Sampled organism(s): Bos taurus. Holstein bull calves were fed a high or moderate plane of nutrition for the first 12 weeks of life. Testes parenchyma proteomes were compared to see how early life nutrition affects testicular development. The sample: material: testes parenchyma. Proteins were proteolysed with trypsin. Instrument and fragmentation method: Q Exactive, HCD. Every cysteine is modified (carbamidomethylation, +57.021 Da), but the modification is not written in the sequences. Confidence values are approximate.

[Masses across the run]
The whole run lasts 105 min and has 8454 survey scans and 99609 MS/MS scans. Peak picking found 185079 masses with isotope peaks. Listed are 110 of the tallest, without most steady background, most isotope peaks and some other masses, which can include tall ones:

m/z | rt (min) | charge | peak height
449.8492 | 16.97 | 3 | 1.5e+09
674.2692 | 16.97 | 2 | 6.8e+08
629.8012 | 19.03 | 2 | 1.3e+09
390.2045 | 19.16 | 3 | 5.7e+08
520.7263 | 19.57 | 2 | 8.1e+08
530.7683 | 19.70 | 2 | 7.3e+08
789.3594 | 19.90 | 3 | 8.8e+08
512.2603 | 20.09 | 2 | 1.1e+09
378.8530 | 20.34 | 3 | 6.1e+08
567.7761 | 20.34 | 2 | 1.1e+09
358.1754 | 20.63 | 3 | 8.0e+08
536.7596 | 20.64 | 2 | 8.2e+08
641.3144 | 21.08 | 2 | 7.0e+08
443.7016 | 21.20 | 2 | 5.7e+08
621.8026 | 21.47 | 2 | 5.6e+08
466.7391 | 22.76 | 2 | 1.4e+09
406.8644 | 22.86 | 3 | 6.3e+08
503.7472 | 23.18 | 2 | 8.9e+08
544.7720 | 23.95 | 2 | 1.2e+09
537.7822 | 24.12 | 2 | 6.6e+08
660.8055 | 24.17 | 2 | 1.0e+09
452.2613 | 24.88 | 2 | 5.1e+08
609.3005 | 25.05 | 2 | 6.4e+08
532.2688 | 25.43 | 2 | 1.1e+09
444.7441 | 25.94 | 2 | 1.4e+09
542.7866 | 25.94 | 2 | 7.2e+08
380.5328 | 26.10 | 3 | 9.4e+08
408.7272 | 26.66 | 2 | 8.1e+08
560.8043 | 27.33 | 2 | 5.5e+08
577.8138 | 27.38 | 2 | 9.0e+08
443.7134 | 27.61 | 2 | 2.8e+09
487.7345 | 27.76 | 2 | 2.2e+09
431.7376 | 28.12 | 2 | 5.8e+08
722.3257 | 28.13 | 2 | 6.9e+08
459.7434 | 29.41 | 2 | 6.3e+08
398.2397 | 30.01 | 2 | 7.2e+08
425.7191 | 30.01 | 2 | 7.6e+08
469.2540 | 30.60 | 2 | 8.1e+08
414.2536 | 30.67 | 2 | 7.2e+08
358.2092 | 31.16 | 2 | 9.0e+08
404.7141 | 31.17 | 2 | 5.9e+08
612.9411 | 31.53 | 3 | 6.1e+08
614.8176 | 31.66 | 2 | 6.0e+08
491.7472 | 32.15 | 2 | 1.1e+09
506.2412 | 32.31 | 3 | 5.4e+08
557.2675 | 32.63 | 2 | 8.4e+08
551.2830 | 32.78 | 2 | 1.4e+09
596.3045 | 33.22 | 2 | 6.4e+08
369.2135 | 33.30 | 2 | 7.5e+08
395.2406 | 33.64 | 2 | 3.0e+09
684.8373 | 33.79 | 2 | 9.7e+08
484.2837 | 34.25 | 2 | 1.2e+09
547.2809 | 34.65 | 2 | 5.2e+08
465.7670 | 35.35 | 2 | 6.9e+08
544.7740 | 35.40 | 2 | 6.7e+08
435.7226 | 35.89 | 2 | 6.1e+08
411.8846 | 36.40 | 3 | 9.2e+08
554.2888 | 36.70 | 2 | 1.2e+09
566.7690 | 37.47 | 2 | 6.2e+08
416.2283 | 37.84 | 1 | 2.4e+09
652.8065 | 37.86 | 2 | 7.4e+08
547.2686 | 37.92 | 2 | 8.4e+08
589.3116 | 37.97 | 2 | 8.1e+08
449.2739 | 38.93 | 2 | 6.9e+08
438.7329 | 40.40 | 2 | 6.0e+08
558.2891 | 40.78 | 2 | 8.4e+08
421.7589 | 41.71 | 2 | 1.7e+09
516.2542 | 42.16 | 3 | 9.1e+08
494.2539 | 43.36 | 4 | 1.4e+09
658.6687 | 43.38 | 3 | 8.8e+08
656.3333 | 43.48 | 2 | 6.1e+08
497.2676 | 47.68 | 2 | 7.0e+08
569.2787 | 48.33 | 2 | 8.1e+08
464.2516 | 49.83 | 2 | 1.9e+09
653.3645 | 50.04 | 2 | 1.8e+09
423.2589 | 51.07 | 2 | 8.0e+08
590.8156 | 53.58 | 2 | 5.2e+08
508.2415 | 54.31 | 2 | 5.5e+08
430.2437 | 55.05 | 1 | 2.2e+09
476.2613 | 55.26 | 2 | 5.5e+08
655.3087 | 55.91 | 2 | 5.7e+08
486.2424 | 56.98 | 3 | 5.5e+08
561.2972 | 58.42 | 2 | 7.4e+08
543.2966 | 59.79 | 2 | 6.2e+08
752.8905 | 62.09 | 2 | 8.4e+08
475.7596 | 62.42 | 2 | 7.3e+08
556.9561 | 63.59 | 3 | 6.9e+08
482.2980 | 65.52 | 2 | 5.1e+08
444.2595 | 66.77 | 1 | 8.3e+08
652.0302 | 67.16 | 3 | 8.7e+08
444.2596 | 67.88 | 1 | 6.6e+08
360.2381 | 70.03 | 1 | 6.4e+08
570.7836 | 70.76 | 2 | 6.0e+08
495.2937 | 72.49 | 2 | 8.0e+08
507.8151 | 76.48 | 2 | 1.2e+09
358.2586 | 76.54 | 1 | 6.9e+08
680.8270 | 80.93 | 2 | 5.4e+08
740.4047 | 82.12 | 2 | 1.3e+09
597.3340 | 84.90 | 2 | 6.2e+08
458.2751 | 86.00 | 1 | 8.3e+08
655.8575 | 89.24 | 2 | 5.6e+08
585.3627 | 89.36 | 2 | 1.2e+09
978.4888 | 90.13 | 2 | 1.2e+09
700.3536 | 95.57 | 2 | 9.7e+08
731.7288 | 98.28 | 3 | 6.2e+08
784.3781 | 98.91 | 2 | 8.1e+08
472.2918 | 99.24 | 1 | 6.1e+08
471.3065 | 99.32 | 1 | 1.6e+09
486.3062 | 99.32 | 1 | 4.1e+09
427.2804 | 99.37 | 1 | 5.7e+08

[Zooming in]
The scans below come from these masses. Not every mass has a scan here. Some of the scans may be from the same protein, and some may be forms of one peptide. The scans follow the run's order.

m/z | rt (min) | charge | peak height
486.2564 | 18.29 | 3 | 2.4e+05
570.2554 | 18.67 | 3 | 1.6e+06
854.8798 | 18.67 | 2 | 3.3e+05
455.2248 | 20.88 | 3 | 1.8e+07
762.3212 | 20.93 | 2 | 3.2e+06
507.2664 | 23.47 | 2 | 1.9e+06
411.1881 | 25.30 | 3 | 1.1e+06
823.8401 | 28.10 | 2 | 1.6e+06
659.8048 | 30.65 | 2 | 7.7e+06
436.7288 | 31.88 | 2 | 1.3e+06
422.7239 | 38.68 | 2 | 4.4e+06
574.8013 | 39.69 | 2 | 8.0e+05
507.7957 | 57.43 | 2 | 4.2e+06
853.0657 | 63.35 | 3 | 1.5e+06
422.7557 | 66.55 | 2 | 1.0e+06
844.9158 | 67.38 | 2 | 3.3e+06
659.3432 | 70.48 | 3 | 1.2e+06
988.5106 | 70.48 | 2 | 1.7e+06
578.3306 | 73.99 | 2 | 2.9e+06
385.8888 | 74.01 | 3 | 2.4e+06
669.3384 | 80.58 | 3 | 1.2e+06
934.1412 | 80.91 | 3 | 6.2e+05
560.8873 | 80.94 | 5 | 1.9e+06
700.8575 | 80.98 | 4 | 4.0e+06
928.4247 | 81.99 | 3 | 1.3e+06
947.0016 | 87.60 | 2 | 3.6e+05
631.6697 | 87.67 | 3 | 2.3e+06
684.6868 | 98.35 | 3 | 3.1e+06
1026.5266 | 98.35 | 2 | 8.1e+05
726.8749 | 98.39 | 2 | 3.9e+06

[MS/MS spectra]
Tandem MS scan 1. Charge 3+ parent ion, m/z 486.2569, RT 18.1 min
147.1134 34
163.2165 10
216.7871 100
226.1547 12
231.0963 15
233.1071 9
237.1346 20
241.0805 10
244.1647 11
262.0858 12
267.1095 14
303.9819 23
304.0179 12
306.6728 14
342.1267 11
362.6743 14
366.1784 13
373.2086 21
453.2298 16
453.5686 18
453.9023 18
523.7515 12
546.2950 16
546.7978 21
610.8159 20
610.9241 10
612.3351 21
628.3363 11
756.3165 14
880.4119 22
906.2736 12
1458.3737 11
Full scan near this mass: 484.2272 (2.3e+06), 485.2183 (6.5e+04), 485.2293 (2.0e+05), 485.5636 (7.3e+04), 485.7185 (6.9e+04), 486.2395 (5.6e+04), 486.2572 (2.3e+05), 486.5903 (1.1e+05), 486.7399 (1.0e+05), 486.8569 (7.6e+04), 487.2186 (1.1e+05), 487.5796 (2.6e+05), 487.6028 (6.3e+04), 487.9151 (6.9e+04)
Call: VHEPPREEAAPPK - 0.85
Source protein: Nuclear receptor corepressor 2 (NCOR2, A0A3Q1MY21)
Peak annotations:
y1+: 147.1134
y2-H2O+: 226.1547
b2+: 237.1346
y2+: 244.1647
y6++: 306.6728
y7-NH3++: 362.6743
b3+: 366.1784
y12+++: 453.2298
y12+++ M+1: 453.5686
y12+++ M+2: 453.9023
y10++: 546.2950
y10++ M+1: 546.7978
y11++: 610.8159
y6+: 612.3351

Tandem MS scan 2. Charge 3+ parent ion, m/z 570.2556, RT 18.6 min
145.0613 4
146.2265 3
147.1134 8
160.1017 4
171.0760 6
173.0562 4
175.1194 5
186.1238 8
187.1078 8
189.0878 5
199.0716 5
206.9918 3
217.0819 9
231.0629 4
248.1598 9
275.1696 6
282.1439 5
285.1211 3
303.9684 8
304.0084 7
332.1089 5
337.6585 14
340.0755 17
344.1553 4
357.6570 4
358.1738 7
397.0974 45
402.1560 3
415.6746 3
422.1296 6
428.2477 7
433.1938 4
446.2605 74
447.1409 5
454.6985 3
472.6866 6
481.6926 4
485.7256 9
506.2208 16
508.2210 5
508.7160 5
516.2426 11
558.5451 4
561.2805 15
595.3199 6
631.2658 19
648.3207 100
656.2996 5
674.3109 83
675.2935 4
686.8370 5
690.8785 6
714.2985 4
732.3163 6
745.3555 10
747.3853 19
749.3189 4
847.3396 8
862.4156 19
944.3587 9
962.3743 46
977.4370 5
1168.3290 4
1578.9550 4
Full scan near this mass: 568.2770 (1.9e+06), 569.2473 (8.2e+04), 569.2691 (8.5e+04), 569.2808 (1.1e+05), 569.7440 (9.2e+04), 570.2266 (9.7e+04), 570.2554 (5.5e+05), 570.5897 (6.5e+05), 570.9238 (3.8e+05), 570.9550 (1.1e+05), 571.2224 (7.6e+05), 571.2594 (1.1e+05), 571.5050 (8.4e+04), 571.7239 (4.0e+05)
Call: GKGDSADTDDVSDPTTK - 0.99
Source protein: Carboxypeptidase D (CPD, E1BLR9)
Peak annotations:
internal GD-CO: 145.0613
y1+: 147.1134
b4-NH3++: 171.0760
internal GD: 173.0562
b2+: 186.1238
internal VS: 187.1078
internal DT-CO: 189.0878
internal DT-H2O: 199.0716
internal DT: 217.0819
internal DD: 231.0629
y2+: 248.1598
internal DTD: 332.1089
b8-H2O++: 357.6570
b4+: 358.1738
y4-H2O+: 428.2477
y4+: 446.2605
b10-H2O++: 472.6866
b10++: 481.6926
b6+: 516.2426
y5+: 561.2805
b7+: 631.2658
y6+: 648.3207
b8-H2O+: 714.2985
b8+: 732.3163
y7+: 747.3853
b9+: 847.3396
y8+: 862.4156
b10-H2O+: 944.3587
b10+: 962.3743
y9+: 977.4370

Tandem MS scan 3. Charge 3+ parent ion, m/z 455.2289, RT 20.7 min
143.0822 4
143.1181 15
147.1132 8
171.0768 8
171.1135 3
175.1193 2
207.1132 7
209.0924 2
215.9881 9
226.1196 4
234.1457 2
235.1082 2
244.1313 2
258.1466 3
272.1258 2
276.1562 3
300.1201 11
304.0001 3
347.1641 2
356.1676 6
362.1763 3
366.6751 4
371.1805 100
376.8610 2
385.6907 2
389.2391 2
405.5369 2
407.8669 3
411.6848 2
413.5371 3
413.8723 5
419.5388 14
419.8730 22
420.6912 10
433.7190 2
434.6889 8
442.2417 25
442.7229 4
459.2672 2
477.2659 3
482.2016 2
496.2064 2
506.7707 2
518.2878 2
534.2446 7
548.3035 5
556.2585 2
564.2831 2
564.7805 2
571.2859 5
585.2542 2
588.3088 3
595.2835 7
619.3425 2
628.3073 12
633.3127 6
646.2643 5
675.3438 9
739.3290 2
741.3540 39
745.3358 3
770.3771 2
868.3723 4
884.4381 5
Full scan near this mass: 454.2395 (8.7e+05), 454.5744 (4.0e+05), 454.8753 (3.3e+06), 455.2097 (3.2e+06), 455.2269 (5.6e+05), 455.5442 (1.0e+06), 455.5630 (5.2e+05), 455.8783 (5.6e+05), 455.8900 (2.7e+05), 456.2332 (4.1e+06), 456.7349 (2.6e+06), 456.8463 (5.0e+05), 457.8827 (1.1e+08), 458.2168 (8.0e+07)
Call: KEDSADVAAAATSK - 0.90
Source protein: Protein CUSTOS (C17H12orf43, A0AAA9TXA0)
Peak annotations:
y1+: 147.1132
y2+: 234.1457
b2+: 258.1466
y5+: 477.2659
y6+: 548.3035
y7+: 619.3425
b6+: 646.2643
b7+: 745.3358

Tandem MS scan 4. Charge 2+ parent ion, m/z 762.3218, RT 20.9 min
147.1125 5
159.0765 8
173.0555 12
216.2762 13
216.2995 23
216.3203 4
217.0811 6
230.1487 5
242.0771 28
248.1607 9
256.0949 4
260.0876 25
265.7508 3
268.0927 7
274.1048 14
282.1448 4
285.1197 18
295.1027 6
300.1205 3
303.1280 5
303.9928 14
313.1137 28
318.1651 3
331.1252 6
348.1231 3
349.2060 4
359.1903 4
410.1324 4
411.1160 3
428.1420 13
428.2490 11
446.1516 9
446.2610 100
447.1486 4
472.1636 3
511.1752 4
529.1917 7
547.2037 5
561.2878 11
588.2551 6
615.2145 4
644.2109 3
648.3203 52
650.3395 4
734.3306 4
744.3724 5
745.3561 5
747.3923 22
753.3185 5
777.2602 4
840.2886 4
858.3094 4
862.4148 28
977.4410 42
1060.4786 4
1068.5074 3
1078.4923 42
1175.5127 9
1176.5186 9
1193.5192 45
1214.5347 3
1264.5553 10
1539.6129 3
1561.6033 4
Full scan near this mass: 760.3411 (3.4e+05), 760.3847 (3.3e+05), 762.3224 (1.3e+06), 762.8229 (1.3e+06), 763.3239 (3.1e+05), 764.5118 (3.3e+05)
Relative to scan 2, this peptide measures about 185.12 Da lighter. Shared peaks include scan 2's y1+, y2+, y4+, y5+, y6+, y7+, y8+ and y9+. Shifted by that mass: scan 2's b4+ to 173.0555 (b2+ here), b6+ to 331.1252 (b4+ here), b7+ to 446.1516 (b5+ here), b8+ to 547.2037 (b6+ here), b10+ to 777.2602 (b8+ here).
Call: GDSADTDDVSDPTTK - 0.99
Source protein: Carboxypeptidase D (CPD, E1BLR9)
Peak annotations:
y1+: 147.1125
internal SA: 159.0765
b2+: 173.0555
internal DT: 217.0811
y2-H2O+: 230.1487
b3-H2O+: 242.0771
y2+: 248.1607
internal DSA-H2O: 256.0949
b3+: 260.0876
internal DSA: 274.1048
internal SDP: 300.1205
a4+: 303.1280
b4-H2O+: 313.1137
b4+: 331.1252
y3+: 349.2060
b5-H2O+: 428.1420
y4-H2O+: 428.2490
b5+: 446.1516
y4+: 446.2610
b6-H2O+: 529.1917
b6+: 547.2037
y5+: 561.2878
y11-H2O++: 588.2551
b7-H2O+: 644.2109
y6+: 648.3203
y7+: 747.3923
precursor-H2O++: 753.3185
b8+: 777.2602
b9-H2O+: 858.3094
y8+: 862.4148
y9+: 977.4410
y10-H2O+: 1060.4786
y10+: 1078.4923
y11-H2O+: 1175.5127
y11-H2O+ M+1: 1176.5186
y11+: 1193.5192
y12+: 1264.5553

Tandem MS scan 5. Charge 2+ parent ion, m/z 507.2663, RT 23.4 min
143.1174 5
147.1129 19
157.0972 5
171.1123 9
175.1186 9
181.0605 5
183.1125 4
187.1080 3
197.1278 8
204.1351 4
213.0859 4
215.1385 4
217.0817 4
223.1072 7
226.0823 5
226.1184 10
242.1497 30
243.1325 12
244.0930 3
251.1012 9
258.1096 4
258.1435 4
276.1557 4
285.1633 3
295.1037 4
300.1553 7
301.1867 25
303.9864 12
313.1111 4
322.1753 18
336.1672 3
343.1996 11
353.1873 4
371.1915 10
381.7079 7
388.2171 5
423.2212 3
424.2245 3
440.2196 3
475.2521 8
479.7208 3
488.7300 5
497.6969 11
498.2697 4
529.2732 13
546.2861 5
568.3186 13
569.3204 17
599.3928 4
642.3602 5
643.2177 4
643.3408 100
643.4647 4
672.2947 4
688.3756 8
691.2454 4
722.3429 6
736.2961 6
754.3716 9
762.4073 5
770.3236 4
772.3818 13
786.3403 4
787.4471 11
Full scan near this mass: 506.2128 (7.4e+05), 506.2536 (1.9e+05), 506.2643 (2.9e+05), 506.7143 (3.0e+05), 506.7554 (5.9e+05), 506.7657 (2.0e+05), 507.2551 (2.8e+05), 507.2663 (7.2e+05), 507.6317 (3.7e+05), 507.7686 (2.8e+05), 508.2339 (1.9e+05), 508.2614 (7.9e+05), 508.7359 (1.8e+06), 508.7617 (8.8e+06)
Call: AGLEPASSPGK - 0.99
Source protein: Nuclear receptor corepressor 2 (NCOR2, A0A3Q1MY21)
Peak annotations:
internal GL-CO: 143.1174
y1+: 147.1129
internal GL: 171.1123
y2-NH3+: 187.1080
y2+: 204.1351
internal LE-CO: 215.1385
b3+: 242.1497
internal LE: 243.1325
internal GLE: 300.1553
y3+: 301.1867
y7++: 322.1753
a4+: 343.1996
b4+: 371.1915
y4+: 388.2171
y5+: 475.2521
y6+: 546.2861
y7+: 643.3408
y8-H2O+: 754.3716
y8+: 772.3818

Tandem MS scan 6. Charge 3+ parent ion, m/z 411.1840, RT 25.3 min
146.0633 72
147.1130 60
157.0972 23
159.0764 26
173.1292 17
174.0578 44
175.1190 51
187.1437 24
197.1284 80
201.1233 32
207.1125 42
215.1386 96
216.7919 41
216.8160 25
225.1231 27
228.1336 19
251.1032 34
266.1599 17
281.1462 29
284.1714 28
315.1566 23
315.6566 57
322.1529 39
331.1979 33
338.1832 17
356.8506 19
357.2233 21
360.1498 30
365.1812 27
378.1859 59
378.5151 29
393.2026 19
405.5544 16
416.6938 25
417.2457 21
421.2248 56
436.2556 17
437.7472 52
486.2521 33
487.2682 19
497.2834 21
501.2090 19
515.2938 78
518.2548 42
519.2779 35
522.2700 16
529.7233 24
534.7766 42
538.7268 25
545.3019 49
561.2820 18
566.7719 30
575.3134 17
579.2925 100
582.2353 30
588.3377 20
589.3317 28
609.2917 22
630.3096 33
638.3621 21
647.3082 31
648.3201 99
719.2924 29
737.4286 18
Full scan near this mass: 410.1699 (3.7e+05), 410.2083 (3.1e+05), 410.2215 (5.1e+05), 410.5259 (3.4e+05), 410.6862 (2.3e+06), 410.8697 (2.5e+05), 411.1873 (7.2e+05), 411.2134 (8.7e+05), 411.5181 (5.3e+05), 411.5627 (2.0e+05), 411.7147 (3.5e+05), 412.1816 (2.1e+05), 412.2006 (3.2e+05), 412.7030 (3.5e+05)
Call: not identified

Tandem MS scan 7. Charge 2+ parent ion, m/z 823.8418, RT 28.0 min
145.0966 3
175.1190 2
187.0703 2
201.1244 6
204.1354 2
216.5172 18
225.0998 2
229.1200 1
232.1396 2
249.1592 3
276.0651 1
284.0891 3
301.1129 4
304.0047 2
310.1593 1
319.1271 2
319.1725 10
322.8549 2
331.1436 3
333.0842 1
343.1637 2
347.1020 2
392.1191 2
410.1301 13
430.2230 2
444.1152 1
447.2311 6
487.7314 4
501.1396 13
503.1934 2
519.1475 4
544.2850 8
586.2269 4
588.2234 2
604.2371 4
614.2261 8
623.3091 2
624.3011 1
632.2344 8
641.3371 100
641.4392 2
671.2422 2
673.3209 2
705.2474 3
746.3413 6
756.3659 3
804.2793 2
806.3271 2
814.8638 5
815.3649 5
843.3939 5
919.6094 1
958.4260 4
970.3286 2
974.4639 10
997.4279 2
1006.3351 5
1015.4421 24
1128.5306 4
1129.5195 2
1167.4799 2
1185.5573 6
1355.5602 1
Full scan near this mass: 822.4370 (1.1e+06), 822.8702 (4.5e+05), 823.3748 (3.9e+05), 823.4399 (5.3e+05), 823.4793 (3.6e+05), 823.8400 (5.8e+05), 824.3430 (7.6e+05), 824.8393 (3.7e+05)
Call: EGDCGLGDSDPPGASGR - 0.99
Source protein: Carboxypeptidase D (CPD, E1BLR9)
Peak annotations:
y1+: 175.1190
b2+: 187.0703
y2+: 232.1396
internal DC: 276.0651
b3-H2O+: 284.0891
y3+: 319.1725
internal CGL: 331.1436
internal GDC: 333.0842
internal GLGD: 343.1637
b4-H2O+: 444.1152
y5+: 447.2311
b5-H2O+: 501.1396
b5+: 519.1475
y6+: 544.2850
a6+: 604.2371
b6-H2O+: 614.2261
y7-NH3+: 624.3011
b6+: 632.2344
y7+: 641.3371
b7-H2O+: 671.2422
y8+: 756.3659
b8+: 804.2793
y9+: 843.3939
y10+: 958.4260
y11-H2O+: 997.4279
b10+: 1006.3351
y11+: 1015.4421
y12+: 1128.5306
y13+: 1185.5573

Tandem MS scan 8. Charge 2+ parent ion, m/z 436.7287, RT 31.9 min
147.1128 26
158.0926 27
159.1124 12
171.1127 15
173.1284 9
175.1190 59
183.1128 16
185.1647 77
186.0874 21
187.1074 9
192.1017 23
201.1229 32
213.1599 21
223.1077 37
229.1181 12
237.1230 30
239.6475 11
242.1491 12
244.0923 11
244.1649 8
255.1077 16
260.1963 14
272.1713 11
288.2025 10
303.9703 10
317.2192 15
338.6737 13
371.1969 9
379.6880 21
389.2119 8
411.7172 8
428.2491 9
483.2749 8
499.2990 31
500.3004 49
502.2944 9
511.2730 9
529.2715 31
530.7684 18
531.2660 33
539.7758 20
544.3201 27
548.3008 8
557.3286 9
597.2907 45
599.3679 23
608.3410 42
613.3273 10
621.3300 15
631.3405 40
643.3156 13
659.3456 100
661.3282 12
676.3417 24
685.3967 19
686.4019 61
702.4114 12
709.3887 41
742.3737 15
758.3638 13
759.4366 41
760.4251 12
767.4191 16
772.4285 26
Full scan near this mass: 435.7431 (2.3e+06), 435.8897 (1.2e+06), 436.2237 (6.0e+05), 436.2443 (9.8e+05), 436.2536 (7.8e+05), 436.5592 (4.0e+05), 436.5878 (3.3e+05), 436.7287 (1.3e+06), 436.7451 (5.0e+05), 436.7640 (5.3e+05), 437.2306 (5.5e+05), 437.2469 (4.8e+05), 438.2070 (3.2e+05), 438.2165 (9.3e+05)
Call: YTYQGLK - 0.90
Source protein: Signal transducer and activator of transcription (STAT2, E1B8Z4)
Peak annotations:
y1+: 147.1128
a2+: 237.1230
y2+: 260.1963
y3+: 317.2192
y4-NH3+: 428.2491
y5+: 608.3410
y6+: 709.3887

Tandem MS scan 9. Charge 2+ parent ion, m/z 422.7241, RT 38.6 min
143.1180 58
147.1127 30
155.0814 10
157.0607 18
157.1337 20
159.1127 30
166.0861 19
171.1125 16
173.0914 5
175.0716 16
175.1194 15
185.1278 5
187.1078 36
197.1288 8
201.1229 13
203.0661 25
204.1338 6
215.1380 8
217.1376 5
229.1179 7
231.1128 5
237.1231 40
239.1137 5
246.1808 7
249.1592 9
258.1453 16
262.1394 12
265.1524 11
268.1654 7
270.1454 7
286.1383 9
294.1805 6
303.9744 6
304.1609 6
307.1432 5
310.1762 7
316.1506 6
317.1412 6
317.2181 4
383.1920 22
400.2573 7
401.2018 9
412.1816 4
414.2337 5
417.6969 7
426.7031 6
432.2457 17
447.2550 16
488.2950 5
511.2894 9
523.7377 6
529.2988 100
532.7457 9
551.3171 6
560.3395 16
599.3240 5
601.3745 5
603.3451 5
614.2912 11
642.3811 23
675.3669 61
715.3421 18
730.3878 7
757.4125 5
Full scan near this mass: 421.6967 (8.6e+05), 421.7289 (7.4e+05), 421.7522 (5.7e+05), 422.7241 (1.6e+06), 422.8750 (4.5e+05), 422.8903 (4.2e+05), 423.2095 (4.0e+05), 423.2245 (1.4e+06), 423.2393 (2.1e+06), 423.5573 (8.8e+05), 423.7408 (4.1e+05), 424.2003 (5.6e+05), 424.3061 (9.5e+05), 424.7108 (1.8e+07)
Call: SDLPGLDK - 0.99
Source protein: Na(+)/H(+) exchange regulatory cofactor NHE-RF (NHERF2, G3N1L5)
Peak annotations:
y1+: 147.1127
a2+: 175.0716
b2+: 203.0661
y2+: 262.1394
y5++: 265.1524
internal LPG: 268.1654
b3+: 316.1506
internal DLPG: 383.1920
y4-H2O+: 414.2337
y4+: 432.2457
y5-H2O+: 511.2894
y5+: 529.2988
y6+: 642.3811
y7+: 757.4125
Likely also present: GLDISNVK/2 at m/z 423.24, with b2+ 171.1125, y2+ 246.1808, b3+ 286.1383, y4+ 447.2550, y5+ 560.3395, y6+ 675.3669

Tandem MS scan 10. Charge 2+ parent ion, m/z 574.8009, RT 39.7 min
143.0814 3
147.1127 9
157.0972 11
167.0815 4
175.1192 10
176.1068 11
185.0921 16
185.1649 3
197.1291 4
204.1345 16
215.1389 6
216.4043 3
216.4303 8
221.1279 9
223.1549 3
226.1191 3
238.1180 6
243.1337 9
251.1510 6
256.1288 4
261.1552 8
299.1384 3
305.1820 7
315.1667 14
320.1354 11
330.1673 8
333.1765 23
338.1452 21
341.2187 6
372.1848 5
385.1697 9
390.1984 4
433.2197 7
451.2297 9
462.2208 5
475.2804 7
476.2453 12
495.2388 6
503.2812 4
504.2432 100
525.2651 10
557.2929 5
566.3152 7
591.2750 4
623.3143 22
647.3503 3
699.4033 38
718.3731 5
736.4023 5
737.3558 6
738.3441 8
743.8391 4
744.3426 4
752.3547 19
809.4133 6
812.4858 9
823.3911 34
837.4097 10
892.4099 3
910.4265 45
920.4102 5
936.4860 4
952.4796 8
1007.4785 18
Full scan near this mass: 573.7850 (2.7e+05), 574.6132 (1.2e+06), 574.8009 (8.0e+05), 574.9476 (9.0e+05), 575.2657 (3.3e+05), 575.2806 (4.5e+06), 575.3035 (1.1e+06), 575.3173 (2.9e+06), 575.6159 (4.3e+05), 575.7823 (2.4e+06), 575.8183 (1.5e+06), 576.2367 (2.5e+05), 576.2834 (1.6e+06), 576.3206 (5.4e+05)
Call: VPSESPITYR - 0.65
Source protein: Nuclear receptor corepressor 2 (NCOR2, A0A3Q1MY21), if the peptide is right
Peak annotations:
y1+: 175.1192
b2+: 197.1291
y7++: 433.2197
y9++: 525.2651
y6+: 736.4023
y8+: 952.4796

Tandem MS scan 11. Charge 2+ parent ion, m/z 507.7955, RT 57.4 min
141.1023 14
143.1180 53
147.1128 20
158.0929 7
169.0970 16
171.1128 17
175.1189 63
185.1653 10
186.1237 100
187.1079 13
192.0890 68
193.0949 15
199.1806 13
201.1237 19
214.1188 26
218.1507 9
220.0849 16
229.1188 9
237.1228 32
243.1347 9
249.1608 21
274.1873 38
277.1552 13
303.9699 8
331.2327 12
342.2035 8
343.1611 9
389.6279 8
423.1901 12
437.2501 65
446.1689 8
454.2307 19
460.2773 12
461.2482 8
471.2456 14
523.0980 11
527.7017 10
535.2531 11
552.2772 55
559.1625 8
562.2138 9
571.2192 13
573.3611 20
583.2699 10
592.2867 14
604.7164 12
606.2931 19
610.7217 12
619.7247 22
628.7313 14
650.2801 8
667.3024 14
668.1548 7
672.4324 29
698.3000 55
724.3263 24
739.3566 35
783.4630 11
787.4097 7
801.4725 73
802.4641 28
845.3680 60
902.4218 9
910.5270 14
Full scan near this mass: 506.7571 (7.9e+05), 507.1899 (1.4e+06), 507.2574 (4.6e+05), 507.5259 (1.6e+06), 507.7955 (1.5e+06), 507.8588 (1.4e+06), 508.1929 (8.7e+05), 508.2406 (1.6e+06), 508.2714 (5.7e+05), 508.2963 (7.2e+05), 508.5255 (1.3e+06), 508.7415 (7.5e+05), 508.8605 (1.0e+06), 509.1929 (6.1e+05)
Call: NVEVIELAK - 0.99
Source protein: AP-3 complex subunit beta-1 (AP3B1, Q32PG1)
Peak annotations:
y1+: 147.1128
a2+: 186.1237
y2-NH3+: 201.1237
b2+: 214.1188
y2+: 218.1507
y3+: 331.2327
internal EVI: 342.2035
b3+: 343.1611
y4+: 460.2773
internal EVIE: 471.2456
y5+: 573.3611
y6+: 672.4324
y7-H2O+: 783.4630
y7+: 801.4725
Likely also present: GLFDEYGSK/2 at m/z 508.24, with b2+ 171.1128, y4+ 454.2307, y5+ 583.2699, y6+ 698.3000, y7+ 845.3680

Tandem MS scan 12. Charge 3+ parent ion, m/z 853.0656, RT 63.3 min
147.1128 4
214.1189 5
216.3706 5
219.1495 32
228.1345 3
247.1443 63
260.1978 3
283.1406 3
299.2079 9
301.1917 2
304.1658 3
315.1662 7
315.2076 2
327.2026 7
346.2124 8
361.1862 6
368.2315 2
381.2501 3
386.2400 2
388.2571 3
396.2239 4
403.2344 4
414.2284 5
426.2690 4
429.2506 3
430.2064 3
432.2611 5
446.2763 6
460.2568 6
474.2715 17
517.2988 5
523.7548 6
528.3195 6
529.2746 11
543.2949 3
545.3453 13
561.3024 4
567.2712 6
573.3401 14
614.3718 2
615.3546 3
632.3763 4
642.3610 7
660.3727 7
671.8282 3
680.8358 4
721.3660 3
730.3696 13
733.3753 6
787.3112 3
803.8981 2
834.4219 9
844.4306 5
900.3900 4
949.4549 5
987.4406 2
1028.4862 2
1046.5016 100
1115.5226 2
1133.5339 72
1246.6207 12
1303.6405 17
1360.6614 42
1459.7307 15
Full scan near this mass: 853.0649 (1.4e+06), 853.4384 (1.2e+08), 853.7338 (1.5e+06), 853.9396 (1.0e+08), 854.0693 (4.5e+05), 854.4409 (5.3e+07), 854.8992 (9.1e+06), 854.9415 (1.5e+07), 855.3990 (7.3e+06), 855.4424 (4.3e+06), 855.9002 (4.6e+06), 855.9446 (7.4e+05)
Call: no confident match
A peptide near this m/z would explain some peaks: VFVGGLSPDTSEEQIK/2 at m/z 853.44, with y1+ 147.1128, b2+ 247.1443, y2+ 260.1978, b3+ 346.2124, y3+ 388.2571, b4+ 403.2344, b5+ 460.2568, y4+ 517.2988, b6+ 573.3401, b7+ 660.3727, y6+ 733.3753, y7+ 834.4219, y9+ 1046.5016, y10+ 1133.5339, y11+ 1246.6207, y12+ 1303.6405, y13+ 1360.6614, y14+ 1459.7307

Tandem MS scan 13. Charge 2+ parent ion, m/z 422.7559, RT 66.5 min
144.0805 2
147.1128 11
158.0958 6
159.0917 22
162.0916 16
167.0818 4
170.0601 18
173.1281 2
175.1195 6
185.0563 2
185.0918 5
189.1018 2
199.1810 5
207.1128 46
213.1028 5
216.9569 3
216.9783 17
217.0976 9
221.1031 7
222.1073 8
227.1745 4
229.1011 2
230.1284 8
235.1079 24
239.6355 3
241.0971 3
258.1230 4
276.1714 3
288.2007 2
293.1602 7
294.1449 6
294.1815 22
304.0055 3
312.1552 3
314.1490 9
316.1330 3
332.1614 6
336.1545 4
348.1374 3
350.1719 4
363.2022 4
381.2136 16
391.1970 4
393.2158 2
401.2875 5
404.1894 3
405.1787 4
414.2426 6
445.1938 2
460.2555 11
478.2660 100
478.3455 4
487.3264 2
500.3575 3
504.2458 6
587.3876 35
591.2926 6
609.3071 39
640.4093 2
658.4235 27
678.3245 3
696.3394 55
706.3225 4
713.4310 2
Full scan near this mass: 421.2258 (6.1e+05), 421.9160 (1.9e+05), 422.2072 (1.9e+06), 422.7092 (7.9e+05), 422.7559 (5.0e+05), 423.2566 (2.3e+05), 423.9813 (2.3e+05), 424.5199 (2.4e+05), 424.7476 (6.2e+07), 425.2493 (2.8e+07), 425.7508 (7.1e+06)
Call: WASVLLR - 0.99
Source protein: Vitamin K epoxide reductase complex subunit 1 (VKORC1, Q6B4J2)
Peak annotations:
imm. W: 159.0917
y1+: 175.1195
a2+: 230.1284
b2+: 258.1230
y2+: 288.2007
y3+: 401.2875
precursor-NH3++: 414.2426
y4+: 500.3575
y5+: 587.3876
y6-H2O+: 640.4093
y6+: 658.4235

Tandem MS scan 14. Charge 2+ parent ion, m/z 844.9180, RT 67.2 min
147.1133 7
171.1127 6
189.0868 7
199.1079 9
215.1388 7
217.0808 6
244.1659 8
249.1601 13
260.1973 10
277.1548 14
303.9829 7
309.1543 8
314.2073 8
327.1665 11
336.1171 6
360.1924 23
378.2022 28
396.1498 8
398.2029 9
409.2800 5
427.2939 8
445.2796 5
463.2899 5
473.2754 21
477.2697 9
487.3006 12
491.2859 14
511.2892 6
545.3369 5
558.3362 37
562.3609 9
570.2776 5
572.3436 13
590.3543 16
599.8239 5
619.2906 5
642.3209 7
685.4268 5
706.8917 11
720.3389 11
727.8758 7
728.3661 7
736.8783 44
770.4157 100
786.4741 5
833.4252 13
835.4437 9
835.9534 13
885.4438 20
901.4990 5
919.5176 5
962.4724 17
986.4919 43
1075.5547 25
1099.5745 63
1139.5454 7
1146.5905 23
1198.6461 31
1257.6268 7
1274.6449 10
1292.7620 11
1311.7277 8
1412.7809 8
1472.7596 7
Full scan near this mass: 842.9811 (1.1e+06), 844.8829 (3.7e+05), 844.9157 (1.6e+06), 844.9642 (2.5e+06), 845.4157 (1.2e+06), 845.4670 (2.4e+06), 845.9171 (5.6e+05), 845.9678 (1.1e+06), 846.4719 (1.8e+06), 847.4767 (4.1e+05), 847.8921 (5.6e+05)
Call: SEPTQALELTEDDIK - 0.99
Source protein: Thioredoxin-like protein 1 (TXNL1, A0AAA9SQ31)
Peak annotations:
y1+: 147.1133
a2+: 189.0868
b2+: 217.0808
y2+: 260.1973
internal PTQ-H2O: 309.1543
internal PTQ: 327.1665
internal PTQA: 398.2029
internal PTQAL: 511.2892
y5+: 619.2906
y6+: 720.3389
y13-H2O++: 727.8758
y13-NH3++: 728.3661
y13++: 736.8783
y7+: 833.4252
y8+: 962.4724
y9+: 1075.5547
y10+: 1146.5905
y11-NH3+: 1257.6268
y11+: 1274.6449
y13+: 1472.7596
Likely also present: LYTLVLTDPDAPSRK/2 at m/z 844.97, with b2+ 277.1548, b3+ 378.2022, y4+ 487.3006, b4+ 491.2859, y5+ 558.3362, b5+ 590.3543, y7+ 770.4157, y8+ 885.4438, b8+ 919.5176, y9+ 986.4919, y10+ 1099.5745, y11+ 1198.6461, y12+ 1311.7277, y13+ 1412.7809

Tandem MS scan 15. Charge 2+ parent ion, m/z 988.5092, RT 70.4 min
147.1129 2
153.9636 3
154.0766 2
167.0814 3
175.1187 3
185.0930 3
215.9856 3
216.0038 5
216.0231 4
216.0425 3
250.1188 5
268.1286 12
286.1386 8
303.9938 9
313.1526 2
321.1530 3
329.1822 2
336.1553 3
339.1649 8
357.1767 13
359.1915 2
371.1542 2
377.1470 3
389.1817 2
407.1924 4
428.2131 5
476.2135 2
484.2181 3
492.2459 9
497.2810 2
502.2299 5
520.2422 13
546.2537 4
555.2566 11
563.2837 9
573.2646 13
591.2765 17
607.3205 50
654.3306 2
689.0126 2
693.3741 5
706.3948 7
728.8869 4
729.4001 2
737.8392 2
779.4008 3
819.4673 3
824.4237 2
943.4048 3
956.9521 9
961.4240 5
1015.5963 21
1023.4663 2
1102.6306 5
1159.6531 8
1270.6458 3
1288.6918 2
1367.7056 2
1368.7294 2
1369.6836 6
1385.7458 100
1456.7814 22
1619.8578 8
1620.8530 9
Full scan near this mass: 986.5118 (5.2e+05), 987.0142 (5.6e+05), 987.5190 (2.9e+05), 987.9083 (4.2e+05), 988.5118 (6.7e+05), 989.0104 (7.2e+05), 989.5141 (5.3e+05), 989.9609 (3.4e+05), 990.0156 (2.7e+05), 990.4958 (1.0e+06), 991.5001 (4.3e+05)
Call: PSTAYAPEGSPVLVPAYTR - 0.99
Source protein: Oxaloacetate tautomerase FAHD1, mitochondrial (FAHD1, Q2HJ98)
Peak annotations:
b2-H2O+: 167.0814
y1+: 175.1187
b2+: 185.0930
b3-H2O+: 268.1286
b3+: 286.1386
a4+: 329.1822
internal TAY: 336.1553
b4-H2O+: 339.1649
b4+: 357.1767
internal PEGS: 371.1542
internal TAYA: 407.1924
a5+: 492.2459
b5-H2O+: 502.2299
b5+: 520.2422
a6+: 563.2837
b6-H2O+: 573.2646
b6+: 591.2765
y5+: 607.3205
y13++: 693.3741
y6+: 706.3948
y14++: 728.8869
y7+: 819.4673
b10-H2O+: 943.4048
b10+: 961.4240
y9+: 1015.5963
y10+: 1102.6306
y11+: 1159.6531
b13+: 1270.6458
y12+: 1288.6918
y13-H2O+: 1367.7056
y13-NH3+: 1368.7294
b14+: 1369.6836
y13+: 1385.7458
y14+: 1456.7814
y15+: 1619.8578
y15+ M+1: 1620.8530

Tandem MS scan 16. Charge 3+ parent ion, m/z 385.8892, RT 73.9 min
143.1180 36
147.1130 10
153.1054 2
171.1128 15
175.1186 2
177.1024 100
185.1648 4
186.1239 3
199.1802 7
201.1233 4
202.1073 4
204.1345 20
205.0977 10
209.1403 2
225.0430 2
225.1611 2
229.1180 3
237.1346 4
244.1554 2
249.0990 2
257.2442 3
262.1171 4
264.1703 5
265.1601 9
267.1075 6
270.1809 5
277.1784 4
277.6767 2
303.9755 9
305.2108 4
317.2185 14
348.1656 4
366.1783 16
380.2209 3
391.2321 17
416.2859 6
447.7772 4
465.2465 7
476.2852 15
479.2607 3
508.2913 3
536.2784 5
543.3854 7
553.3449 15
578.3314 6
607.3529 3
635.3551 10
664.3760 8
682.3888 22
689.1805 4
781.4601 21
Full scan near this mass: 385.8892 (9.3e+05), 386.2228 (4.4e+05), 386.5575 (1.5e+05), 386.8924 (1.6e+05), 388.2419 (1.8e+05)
Call: GFGLVEHVLGK - 0.99
Source protein: Vitamin K epoxide reductase complex subunit 1 (VKORC1, Q6B4J2)
Peak annotations:
internal GL-CO: 143.1180
y1+: 147.1130
internal GL: 171.1128
a2+: 177.1024
y2-H2O+: 186.1239
internal VE-CO: 201.1233
y2+: 204.1345
b2+: 205.0977
internal HV-CO: 209.1403
internal VE: 229.1180
internal HV: 237.1346
internal EH-H2O: 249.0990
b3+: 262.1171
internal EH: 267.1075
internal GLV: 270.1809
y5++: 277.1784
y3+: 317.2185
internal VEH-H2O: 348.1656
internal VEH: 366.1783
y7++: 391.2321
y4+: 416.2859
y8++: 447.7772
internal VEHV: 465.2465
y9++: 476.2852
internal LVEH: 479.2607
y5+: 553.3449
precursor++: 578.3314
y6-H2O+: 664.3760
y6+: 682.3888
y7+: 781.4601

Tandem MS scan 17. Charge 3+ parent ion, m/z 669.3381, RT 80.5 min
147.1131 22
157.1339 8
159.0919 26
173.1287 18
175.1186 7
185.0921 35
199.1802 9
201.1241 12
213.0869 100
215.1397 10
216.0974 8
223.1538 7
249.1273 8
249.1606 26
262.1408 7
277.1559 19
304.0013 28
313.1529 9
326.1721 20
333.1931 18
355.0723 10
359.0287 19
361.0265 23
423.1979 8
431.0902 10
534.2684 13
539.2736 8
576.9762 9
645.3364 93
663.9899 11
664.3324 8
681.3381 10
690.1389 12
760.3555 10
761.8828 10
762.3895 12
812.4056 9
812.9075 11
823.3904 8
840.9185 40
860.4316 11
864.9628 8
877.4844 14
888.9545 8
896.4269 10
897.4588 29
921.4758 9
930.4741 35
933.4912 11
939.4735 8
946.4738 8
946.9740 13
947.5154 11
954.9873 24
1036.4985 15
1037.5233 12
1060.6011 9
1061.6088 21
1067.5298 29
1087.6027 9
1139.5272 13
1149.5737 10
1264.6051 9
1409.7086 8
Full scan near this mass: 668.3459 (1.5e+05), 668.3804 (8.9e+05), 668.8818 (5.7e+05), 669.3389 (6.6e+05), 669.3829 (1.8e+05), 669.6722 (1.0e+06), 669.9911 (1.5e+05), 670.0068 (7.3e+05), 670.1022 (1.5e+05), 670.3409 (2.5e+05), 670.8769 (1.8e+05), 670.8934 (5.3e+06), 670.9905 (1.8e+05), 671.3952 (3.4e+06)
Call: PDLGTLENVHGLDPNTWK - 0.99
Source protein: Phosphatidylinositol transfer protein beta isoform (PITPNB, Q9TR36)
Peak annotations:
y1+: 147.1131
imm. W: 159.0919
a2+: 185.0921
b2+: 213.0869
internal TL: 215.1397
internal NT: 216.0974
internal PNT: 313.1529
b3+: 326.1721
y2+: 333.1931
internal HGLD: 423.1979
y9++: 534.2684
y5+: 645.3364
b13++: 681.3381
y6+: 760.3555
y13++: 761.8828
y13++ M+1: 762.3895
y14++: 812.4056
y14++ M+1: 812.9075
b8-NH3+: 823.3904
y15++: 840.9185
y16-NH3++: 888.9545
y16++: 897.4588
b9-H2O+: 921.4758
y8+: 930.4741
b9+: 939.4735
y17-NH3++: 946.4738
y17-NH3++ M+1: 946.9740
y17++: 954.9873
y9+: 1067.5298
y10-NH3+: 1149.5737
y12+: 1409.7086

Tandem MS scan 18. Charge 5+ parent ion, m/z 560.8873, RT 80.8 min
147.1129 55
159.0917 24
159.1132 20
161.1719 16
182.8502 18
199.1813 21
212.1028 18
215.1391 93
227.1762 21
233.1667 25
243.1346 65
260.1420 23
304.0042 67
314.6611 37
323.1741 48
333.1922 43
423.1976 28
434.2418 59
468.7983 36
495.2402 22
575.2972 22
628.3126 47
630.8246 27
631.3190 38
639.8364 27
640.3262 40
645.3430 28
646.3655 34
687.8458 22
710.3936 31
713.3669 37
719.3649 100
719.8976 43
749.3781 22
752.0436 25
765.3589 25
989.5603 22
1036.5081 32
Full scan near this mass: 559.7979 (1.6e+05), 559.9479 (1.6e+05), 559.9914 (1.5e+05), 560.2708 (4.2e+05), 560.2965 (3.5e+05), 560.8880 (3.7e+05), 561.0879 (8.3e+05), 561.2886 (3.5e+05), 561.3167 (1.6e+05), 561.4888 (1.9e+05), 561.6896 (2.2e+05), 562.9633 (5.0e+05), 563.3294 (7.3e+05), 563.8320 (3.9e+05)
Relative to scan 17, this peptide measures about 794.41 Da heavier. The peaks in common include that scan's y1+, y2+ and y5+.
Call: IETWHKPDLGTLENVHGLDPNTWK - 0.90
Source protein: Phosphatidylinositol transfer protein beta isoform (PITPNB, Q9TR36)
Peak annotations:
y1+: 147.1129
imm. W: 159.0917
internal PN: 212.1028
a2+: 215.1391
b2+: 243.1346
y5-NH3++: 314.6611
y5++: 323.1741
y2+: 333.1922
internal HGLD: 423.1976
y3+: 434.2418
b8-H2O++: 495.2402
y10-NH3++: 575.2972
y5-NH3+: 628.3126
b11-H2O++: 630.8246
b11-NH3++: 631.3190
b11++: 639.8364
y5+: 645.3430
b12-NH3++: 687.8458
b19+++: 719.3649

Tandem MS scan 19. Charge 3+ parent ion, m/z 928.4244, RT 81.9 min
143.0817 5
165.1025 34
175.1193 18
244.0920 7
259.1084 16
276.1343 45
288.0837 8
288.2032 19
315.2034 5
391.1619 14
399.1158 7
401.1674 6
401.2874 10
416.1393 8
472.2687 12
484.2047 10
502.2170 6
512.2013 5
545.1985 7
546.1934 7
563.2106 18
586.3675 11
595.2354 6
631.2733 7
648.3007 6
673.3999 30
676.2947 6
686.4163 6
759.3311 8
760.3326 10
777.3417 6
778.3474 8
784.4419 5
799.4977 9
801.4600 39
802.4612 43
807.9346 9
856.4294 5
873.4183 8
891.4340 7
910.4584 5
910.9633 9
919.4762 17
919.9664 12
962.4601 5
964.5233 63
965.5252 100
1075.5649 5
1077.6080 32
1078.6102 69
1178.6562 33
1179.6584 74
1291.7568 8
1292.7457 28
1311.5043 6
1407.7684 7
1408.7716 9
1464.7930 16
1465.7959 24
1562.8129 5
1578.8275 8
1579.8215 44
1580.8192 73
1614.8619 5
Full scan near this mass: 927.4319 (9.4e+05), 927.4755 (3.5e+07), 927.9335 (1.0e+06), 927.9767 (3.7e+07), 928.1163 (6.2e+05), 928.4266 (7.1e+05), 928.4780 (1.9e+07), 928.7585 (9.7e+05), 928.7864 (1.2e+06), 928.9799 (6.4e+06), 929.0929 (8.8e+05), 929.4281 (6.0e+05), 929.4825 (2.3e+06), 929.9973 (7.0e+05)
Compared with scan 14, this peptide measures about 1094.43 Da heavier. Recurring here: that scan's y8+ and y9+. Moved by the same mass: scan 14's b2+ to 1311.5043 (b11+ here).
Call: SMDFEEAERSEPTQALELTEDDIK - 0.60
Source protein: Thioredoxin-like protein 1 (TXNL1, A0AAA9SQ31), if the peptide is right
Peak annotations:
y8+: 962.4601
y9+: 1075.5649
b11+: 1311.5043
Likely also present: FQDGDLTLYQSNAILR/2 at m/z 927.47, with y1+ 175.1193, b2+ 276.1343, y2+ 288.2032, b3+ 391.1619, y3+ 401.2874, b5+ 563.2106, y5+ 586.3675, y6+ 673.3999, b6+ 676.2947, b7+ 777.3417, y7+ 801.4600, y8+ 964.5233, y9+ 1077.6080, y10+ 1178.6562

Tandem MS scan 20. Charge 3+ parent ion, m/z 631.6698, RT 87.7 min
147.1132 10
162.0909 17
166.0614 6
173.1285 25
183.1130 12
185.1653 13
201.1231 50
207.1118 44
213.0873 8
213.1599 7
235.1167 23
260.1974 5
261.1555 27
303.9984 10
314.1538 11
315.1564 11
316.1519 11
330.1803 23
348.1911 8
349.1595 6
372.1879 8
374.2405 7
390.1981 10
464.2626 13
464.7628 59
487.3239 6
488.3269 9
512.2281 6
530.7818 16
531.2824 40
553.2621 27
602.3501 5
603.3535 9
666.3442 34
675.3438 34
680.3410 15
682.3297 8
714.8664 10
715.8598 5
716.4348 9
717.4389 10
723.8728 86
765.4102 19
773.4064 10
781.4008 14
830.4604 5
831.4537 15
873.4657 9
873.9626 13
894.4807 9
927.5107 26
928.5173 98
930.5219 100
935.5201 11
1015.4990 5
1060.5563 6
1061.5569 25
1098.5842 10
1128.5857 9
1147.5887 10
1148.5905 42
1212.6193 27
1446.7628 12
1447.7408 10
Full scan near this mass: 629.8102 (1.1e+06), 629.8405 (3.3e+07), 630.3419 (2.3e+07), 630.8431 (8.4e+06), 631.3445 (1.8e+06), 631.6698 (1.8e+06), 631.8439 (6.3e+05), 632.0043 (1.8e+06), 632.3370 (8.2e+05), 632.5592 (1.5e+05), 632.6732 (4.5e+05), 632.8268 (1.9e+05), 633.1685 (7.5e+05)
Call: FSLVPHNYGLVLYENK - 0.99
Source protein: Protein Niban 2 (NIBAN2, A0AAA9RW37)
Peak annotations:
y1+: 147.1132
a2+: 207.1118
y2+: 261.1555
b3-H2O+: 330.1803
b3+: 348.1911
internal PHN: 349.1595
y3-H2O+: 372.1879
y3+: 390.1981
internal PHNY: 512.2281
y4+: 553.2621
y5+: 666.3442
y11++: 675.3438
internal PHNYGL: 682.3297
y12-H2O++: 714.8664
y12++: 723.8728
y6+: 765.4102
y13++: 773.4064
y15++: 873.4657
y15++ M+1: 873.9626
y8+: 935.5201
b9+: 1015.4990
y9+: 1098.5842
b10+: 1128.5857
y10+: 1212.6193

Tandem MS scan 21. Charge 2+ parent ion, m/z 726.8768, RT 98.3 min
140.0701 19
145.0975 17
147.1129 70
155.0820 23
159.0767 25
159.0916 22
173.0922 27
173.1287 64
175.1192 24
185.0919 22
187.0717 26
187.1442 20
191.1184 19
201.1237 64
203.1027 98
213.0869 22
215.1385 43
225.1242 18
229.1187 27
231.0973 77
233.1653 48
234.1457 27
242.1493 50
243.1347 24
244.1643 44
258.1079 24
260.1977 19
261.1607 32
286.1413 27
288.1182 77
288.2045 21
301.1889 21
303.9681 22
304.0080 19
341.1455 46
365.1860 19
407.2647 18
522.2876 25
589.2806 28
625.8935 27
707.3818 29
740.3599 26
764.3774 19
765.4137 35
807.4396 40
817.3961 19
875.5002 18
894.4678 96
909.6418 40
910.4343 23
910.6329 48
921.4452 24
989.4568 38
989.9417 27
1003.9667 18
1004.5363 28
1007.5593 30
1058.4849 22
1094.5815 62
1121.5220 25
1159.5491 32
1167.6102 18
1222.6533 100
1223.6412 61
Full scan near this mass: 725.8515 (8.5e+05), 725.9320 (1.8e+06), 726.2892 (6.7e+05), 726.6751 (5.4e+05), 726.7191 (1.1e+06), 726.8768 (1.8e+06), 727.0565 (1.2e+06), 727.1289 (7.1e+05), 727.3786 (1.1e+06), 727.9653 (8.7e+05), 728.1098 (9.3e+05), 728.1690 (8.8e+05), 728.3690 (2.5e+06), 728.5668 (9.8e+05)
Call: TEGASLSWVDFIK - 0.90
Source protein: Signal transducer and activator of transcription (STAT2, E1B8Z4)
Peak annotations:
y1+: 147.1129
imm. W: 159.0916
a2+: 203.1027
b2-H2O+: 213.0869
b2+: 231.0973
internal EGA: 258.1079
y2+: 260.1977
b3+: 288.1182
b4-H2O+: 341.1455
y3+: 407.2647
y4+: 522.2876
y6+: 807.4396
y7+: 894.4678
y8+: 1007.5593
y9+: 1094.5815
y11+: 1222.6533

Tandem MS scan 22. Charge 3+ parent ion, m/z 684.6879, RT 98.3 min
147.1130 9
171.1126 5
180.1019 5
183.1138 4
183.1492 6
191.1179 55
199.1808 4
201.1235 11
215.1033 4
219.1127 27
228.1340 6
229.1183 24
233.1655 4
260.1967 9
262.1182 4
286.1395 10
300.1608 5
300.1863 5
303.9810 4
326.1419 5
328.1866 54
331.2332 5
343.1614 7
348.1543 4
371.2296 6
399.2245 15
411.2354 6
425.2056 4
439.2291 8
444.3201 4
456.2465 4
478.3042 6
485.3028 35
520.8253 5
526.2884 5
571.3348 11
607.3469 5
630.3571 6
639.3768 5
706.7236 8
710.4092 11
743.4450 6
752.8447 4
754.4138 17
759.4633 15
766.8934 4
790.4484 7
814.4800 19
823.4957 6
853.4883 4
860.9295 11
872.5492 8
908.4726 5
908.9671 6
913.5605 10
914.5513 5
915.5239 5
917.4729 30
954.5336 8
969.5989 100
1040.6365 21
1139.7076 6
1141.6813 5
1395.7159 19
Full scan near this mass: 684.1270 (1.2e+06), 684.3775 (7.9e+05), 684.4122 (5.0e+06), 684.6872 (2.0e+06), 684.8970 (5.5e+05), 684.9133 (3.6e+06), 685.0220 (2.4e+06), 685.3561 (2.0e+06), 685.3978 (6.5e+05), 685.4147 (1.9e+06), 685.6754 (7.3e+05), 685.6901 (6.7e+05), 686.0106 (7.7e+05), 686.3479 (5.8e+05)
Call: AFLSTHPNTETVFEAFLK - 0.99
Source protein: non-specific serine/threonine protein kinase (TP53RK, A0AAA9TU86)
Peak annotations:
y1+: 147.1130
a2+: 191.1179
b2+: 219.1127
y2+: 260.1967
internal FEA: 348.1543
internal LSTH: 439.2291
y4+: 478.3042
y5+: 607.3469
y6+: 754.4138
y13++: 766.8934
y7+: 853.4883
y15++: 860.9295
y16-H2O++: 908.4726
y16-NH3++: 908.9671
y16++: 917.4729
y8+: 954.5336
y12+: 1395.7159
Likely also present: LDNLVAILDINR/2 at m/z 684.90, with b2+ 229.1183, b3+ 343.1614, b4+ 456.2465, y5+ 630.3571, y6+ 743.4450, y7+ 814.4800

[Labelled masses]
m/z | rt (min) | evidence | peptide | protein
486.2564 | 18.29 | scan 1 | VHEPPREEAAPPK | NCOR2
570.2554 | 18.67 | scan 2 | GKGDSADTDDVSDPTTK | CPD
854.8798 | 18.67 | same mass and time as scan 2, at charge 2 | GKGDSADTDDVSDPTTK | CPD
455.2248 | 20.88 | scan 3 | KEDSADVAAAATSK | C17H12orf43
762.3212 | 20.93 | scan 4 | GDSADTDDVSDPTTK | CPD
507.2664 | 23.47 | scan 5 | AGLEPASSPGK | NCOR2
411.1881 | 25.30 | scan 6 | no label | -
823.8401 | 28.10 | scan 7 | EGDCGLGDSDPPGASGR | CPD
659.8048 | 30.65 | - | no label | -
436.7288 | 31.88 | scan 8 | YTYQGLK | STAT2
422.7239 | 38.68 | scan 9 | SDLPGLDK | NHERF2
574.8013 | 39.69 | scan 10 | VPSESPITYR (uncertain) | NCOR2, if the peptide is right
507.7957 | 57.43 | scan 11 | NVEVIELAK | AP3B1
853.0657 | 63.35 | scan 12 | no label | -
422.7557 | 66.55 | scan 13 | WASVLLR | VKORC1
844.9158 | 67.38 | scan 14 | SEPTQALELTEDDIK | TXNL1
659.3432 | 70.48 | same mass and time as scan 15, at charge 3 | PSTAYAPEGSPVLVPAYTR | FAHD1
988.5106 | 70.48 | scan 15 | PSTAYAPEGSPVLVPAYTR | FAHD1
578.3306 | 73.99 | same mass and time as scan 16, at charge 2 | GFGLVEHVLGK | VKORC1
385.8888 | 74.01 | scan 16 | GFGLVEHVLGK | VKORC1
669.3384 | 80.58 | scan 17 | PDLGTLENVHGLDPNTWK | PITPNB
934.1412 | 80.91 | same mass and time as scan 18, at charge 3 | IETWHKPDLGTLENVHGLDPNTWK | PITPNB
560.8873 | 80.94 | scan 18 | IETWHKPDLGTLENVHGLDPNTWK | PITPNB
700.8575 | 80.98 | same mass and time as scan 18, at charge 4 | IETWHKPDLGTLENVHGLDPNTWK | PITPNB
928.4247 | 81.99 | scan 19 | SMDFEEAERSEPTQALELTEDDIK (uncertain) | TXNL1, if the peptide is right
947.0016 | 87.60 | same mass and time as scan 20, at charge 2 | FSLVPHNYGLVLYENK | NIBAN2
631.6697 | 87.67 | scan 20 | FSLVPHNYGLVLYENK | NIBAN2
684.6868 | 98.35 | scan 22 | AFLSTHPNTETVFEAFLK | TP53RK
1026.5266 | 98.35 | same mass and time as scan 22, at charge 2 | AFLSTHPNTETVFEAFLK | TP53RK
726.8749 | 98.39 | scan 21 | TEGASLSWVDFIK | STAT2

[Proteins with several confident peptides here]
- Scans 1 and 5: 2 peptides of Nuclear receptor corepressor 2 (NCOR2, A0A3Q1MY21). These scans cover residues 991-1003 and 1991-2001 of its 2578 residues. Scan 10 may belong here too.
- Scans 2, 4 and 7: 3 peptides of Carboxypeptidase D (CPD, E1BLR9). These scans cover residues 191-207 and 883-899 of its 1377 residues.
- Scans 8 and 21: 2 peptides of Signal transducer and activator of transcription (STAT2, E1B8Z4). These scans cover residues 437-443 and 531-543 of its 857 residues.
- Scans 13 and 16: 2 peptides of Vitamin K epoxide reductase complex subunit 1 (VKORC1, Q6B4J2). These scans cover residues 62-72 and 101-107 of its 163 residues.
- Scans 17 and 18: 2 peptides of Phosphatidylinositol transfer protein beta isoform (PITPNB, Q9TR36). These scans cover residues 111-134 of its 271 residues.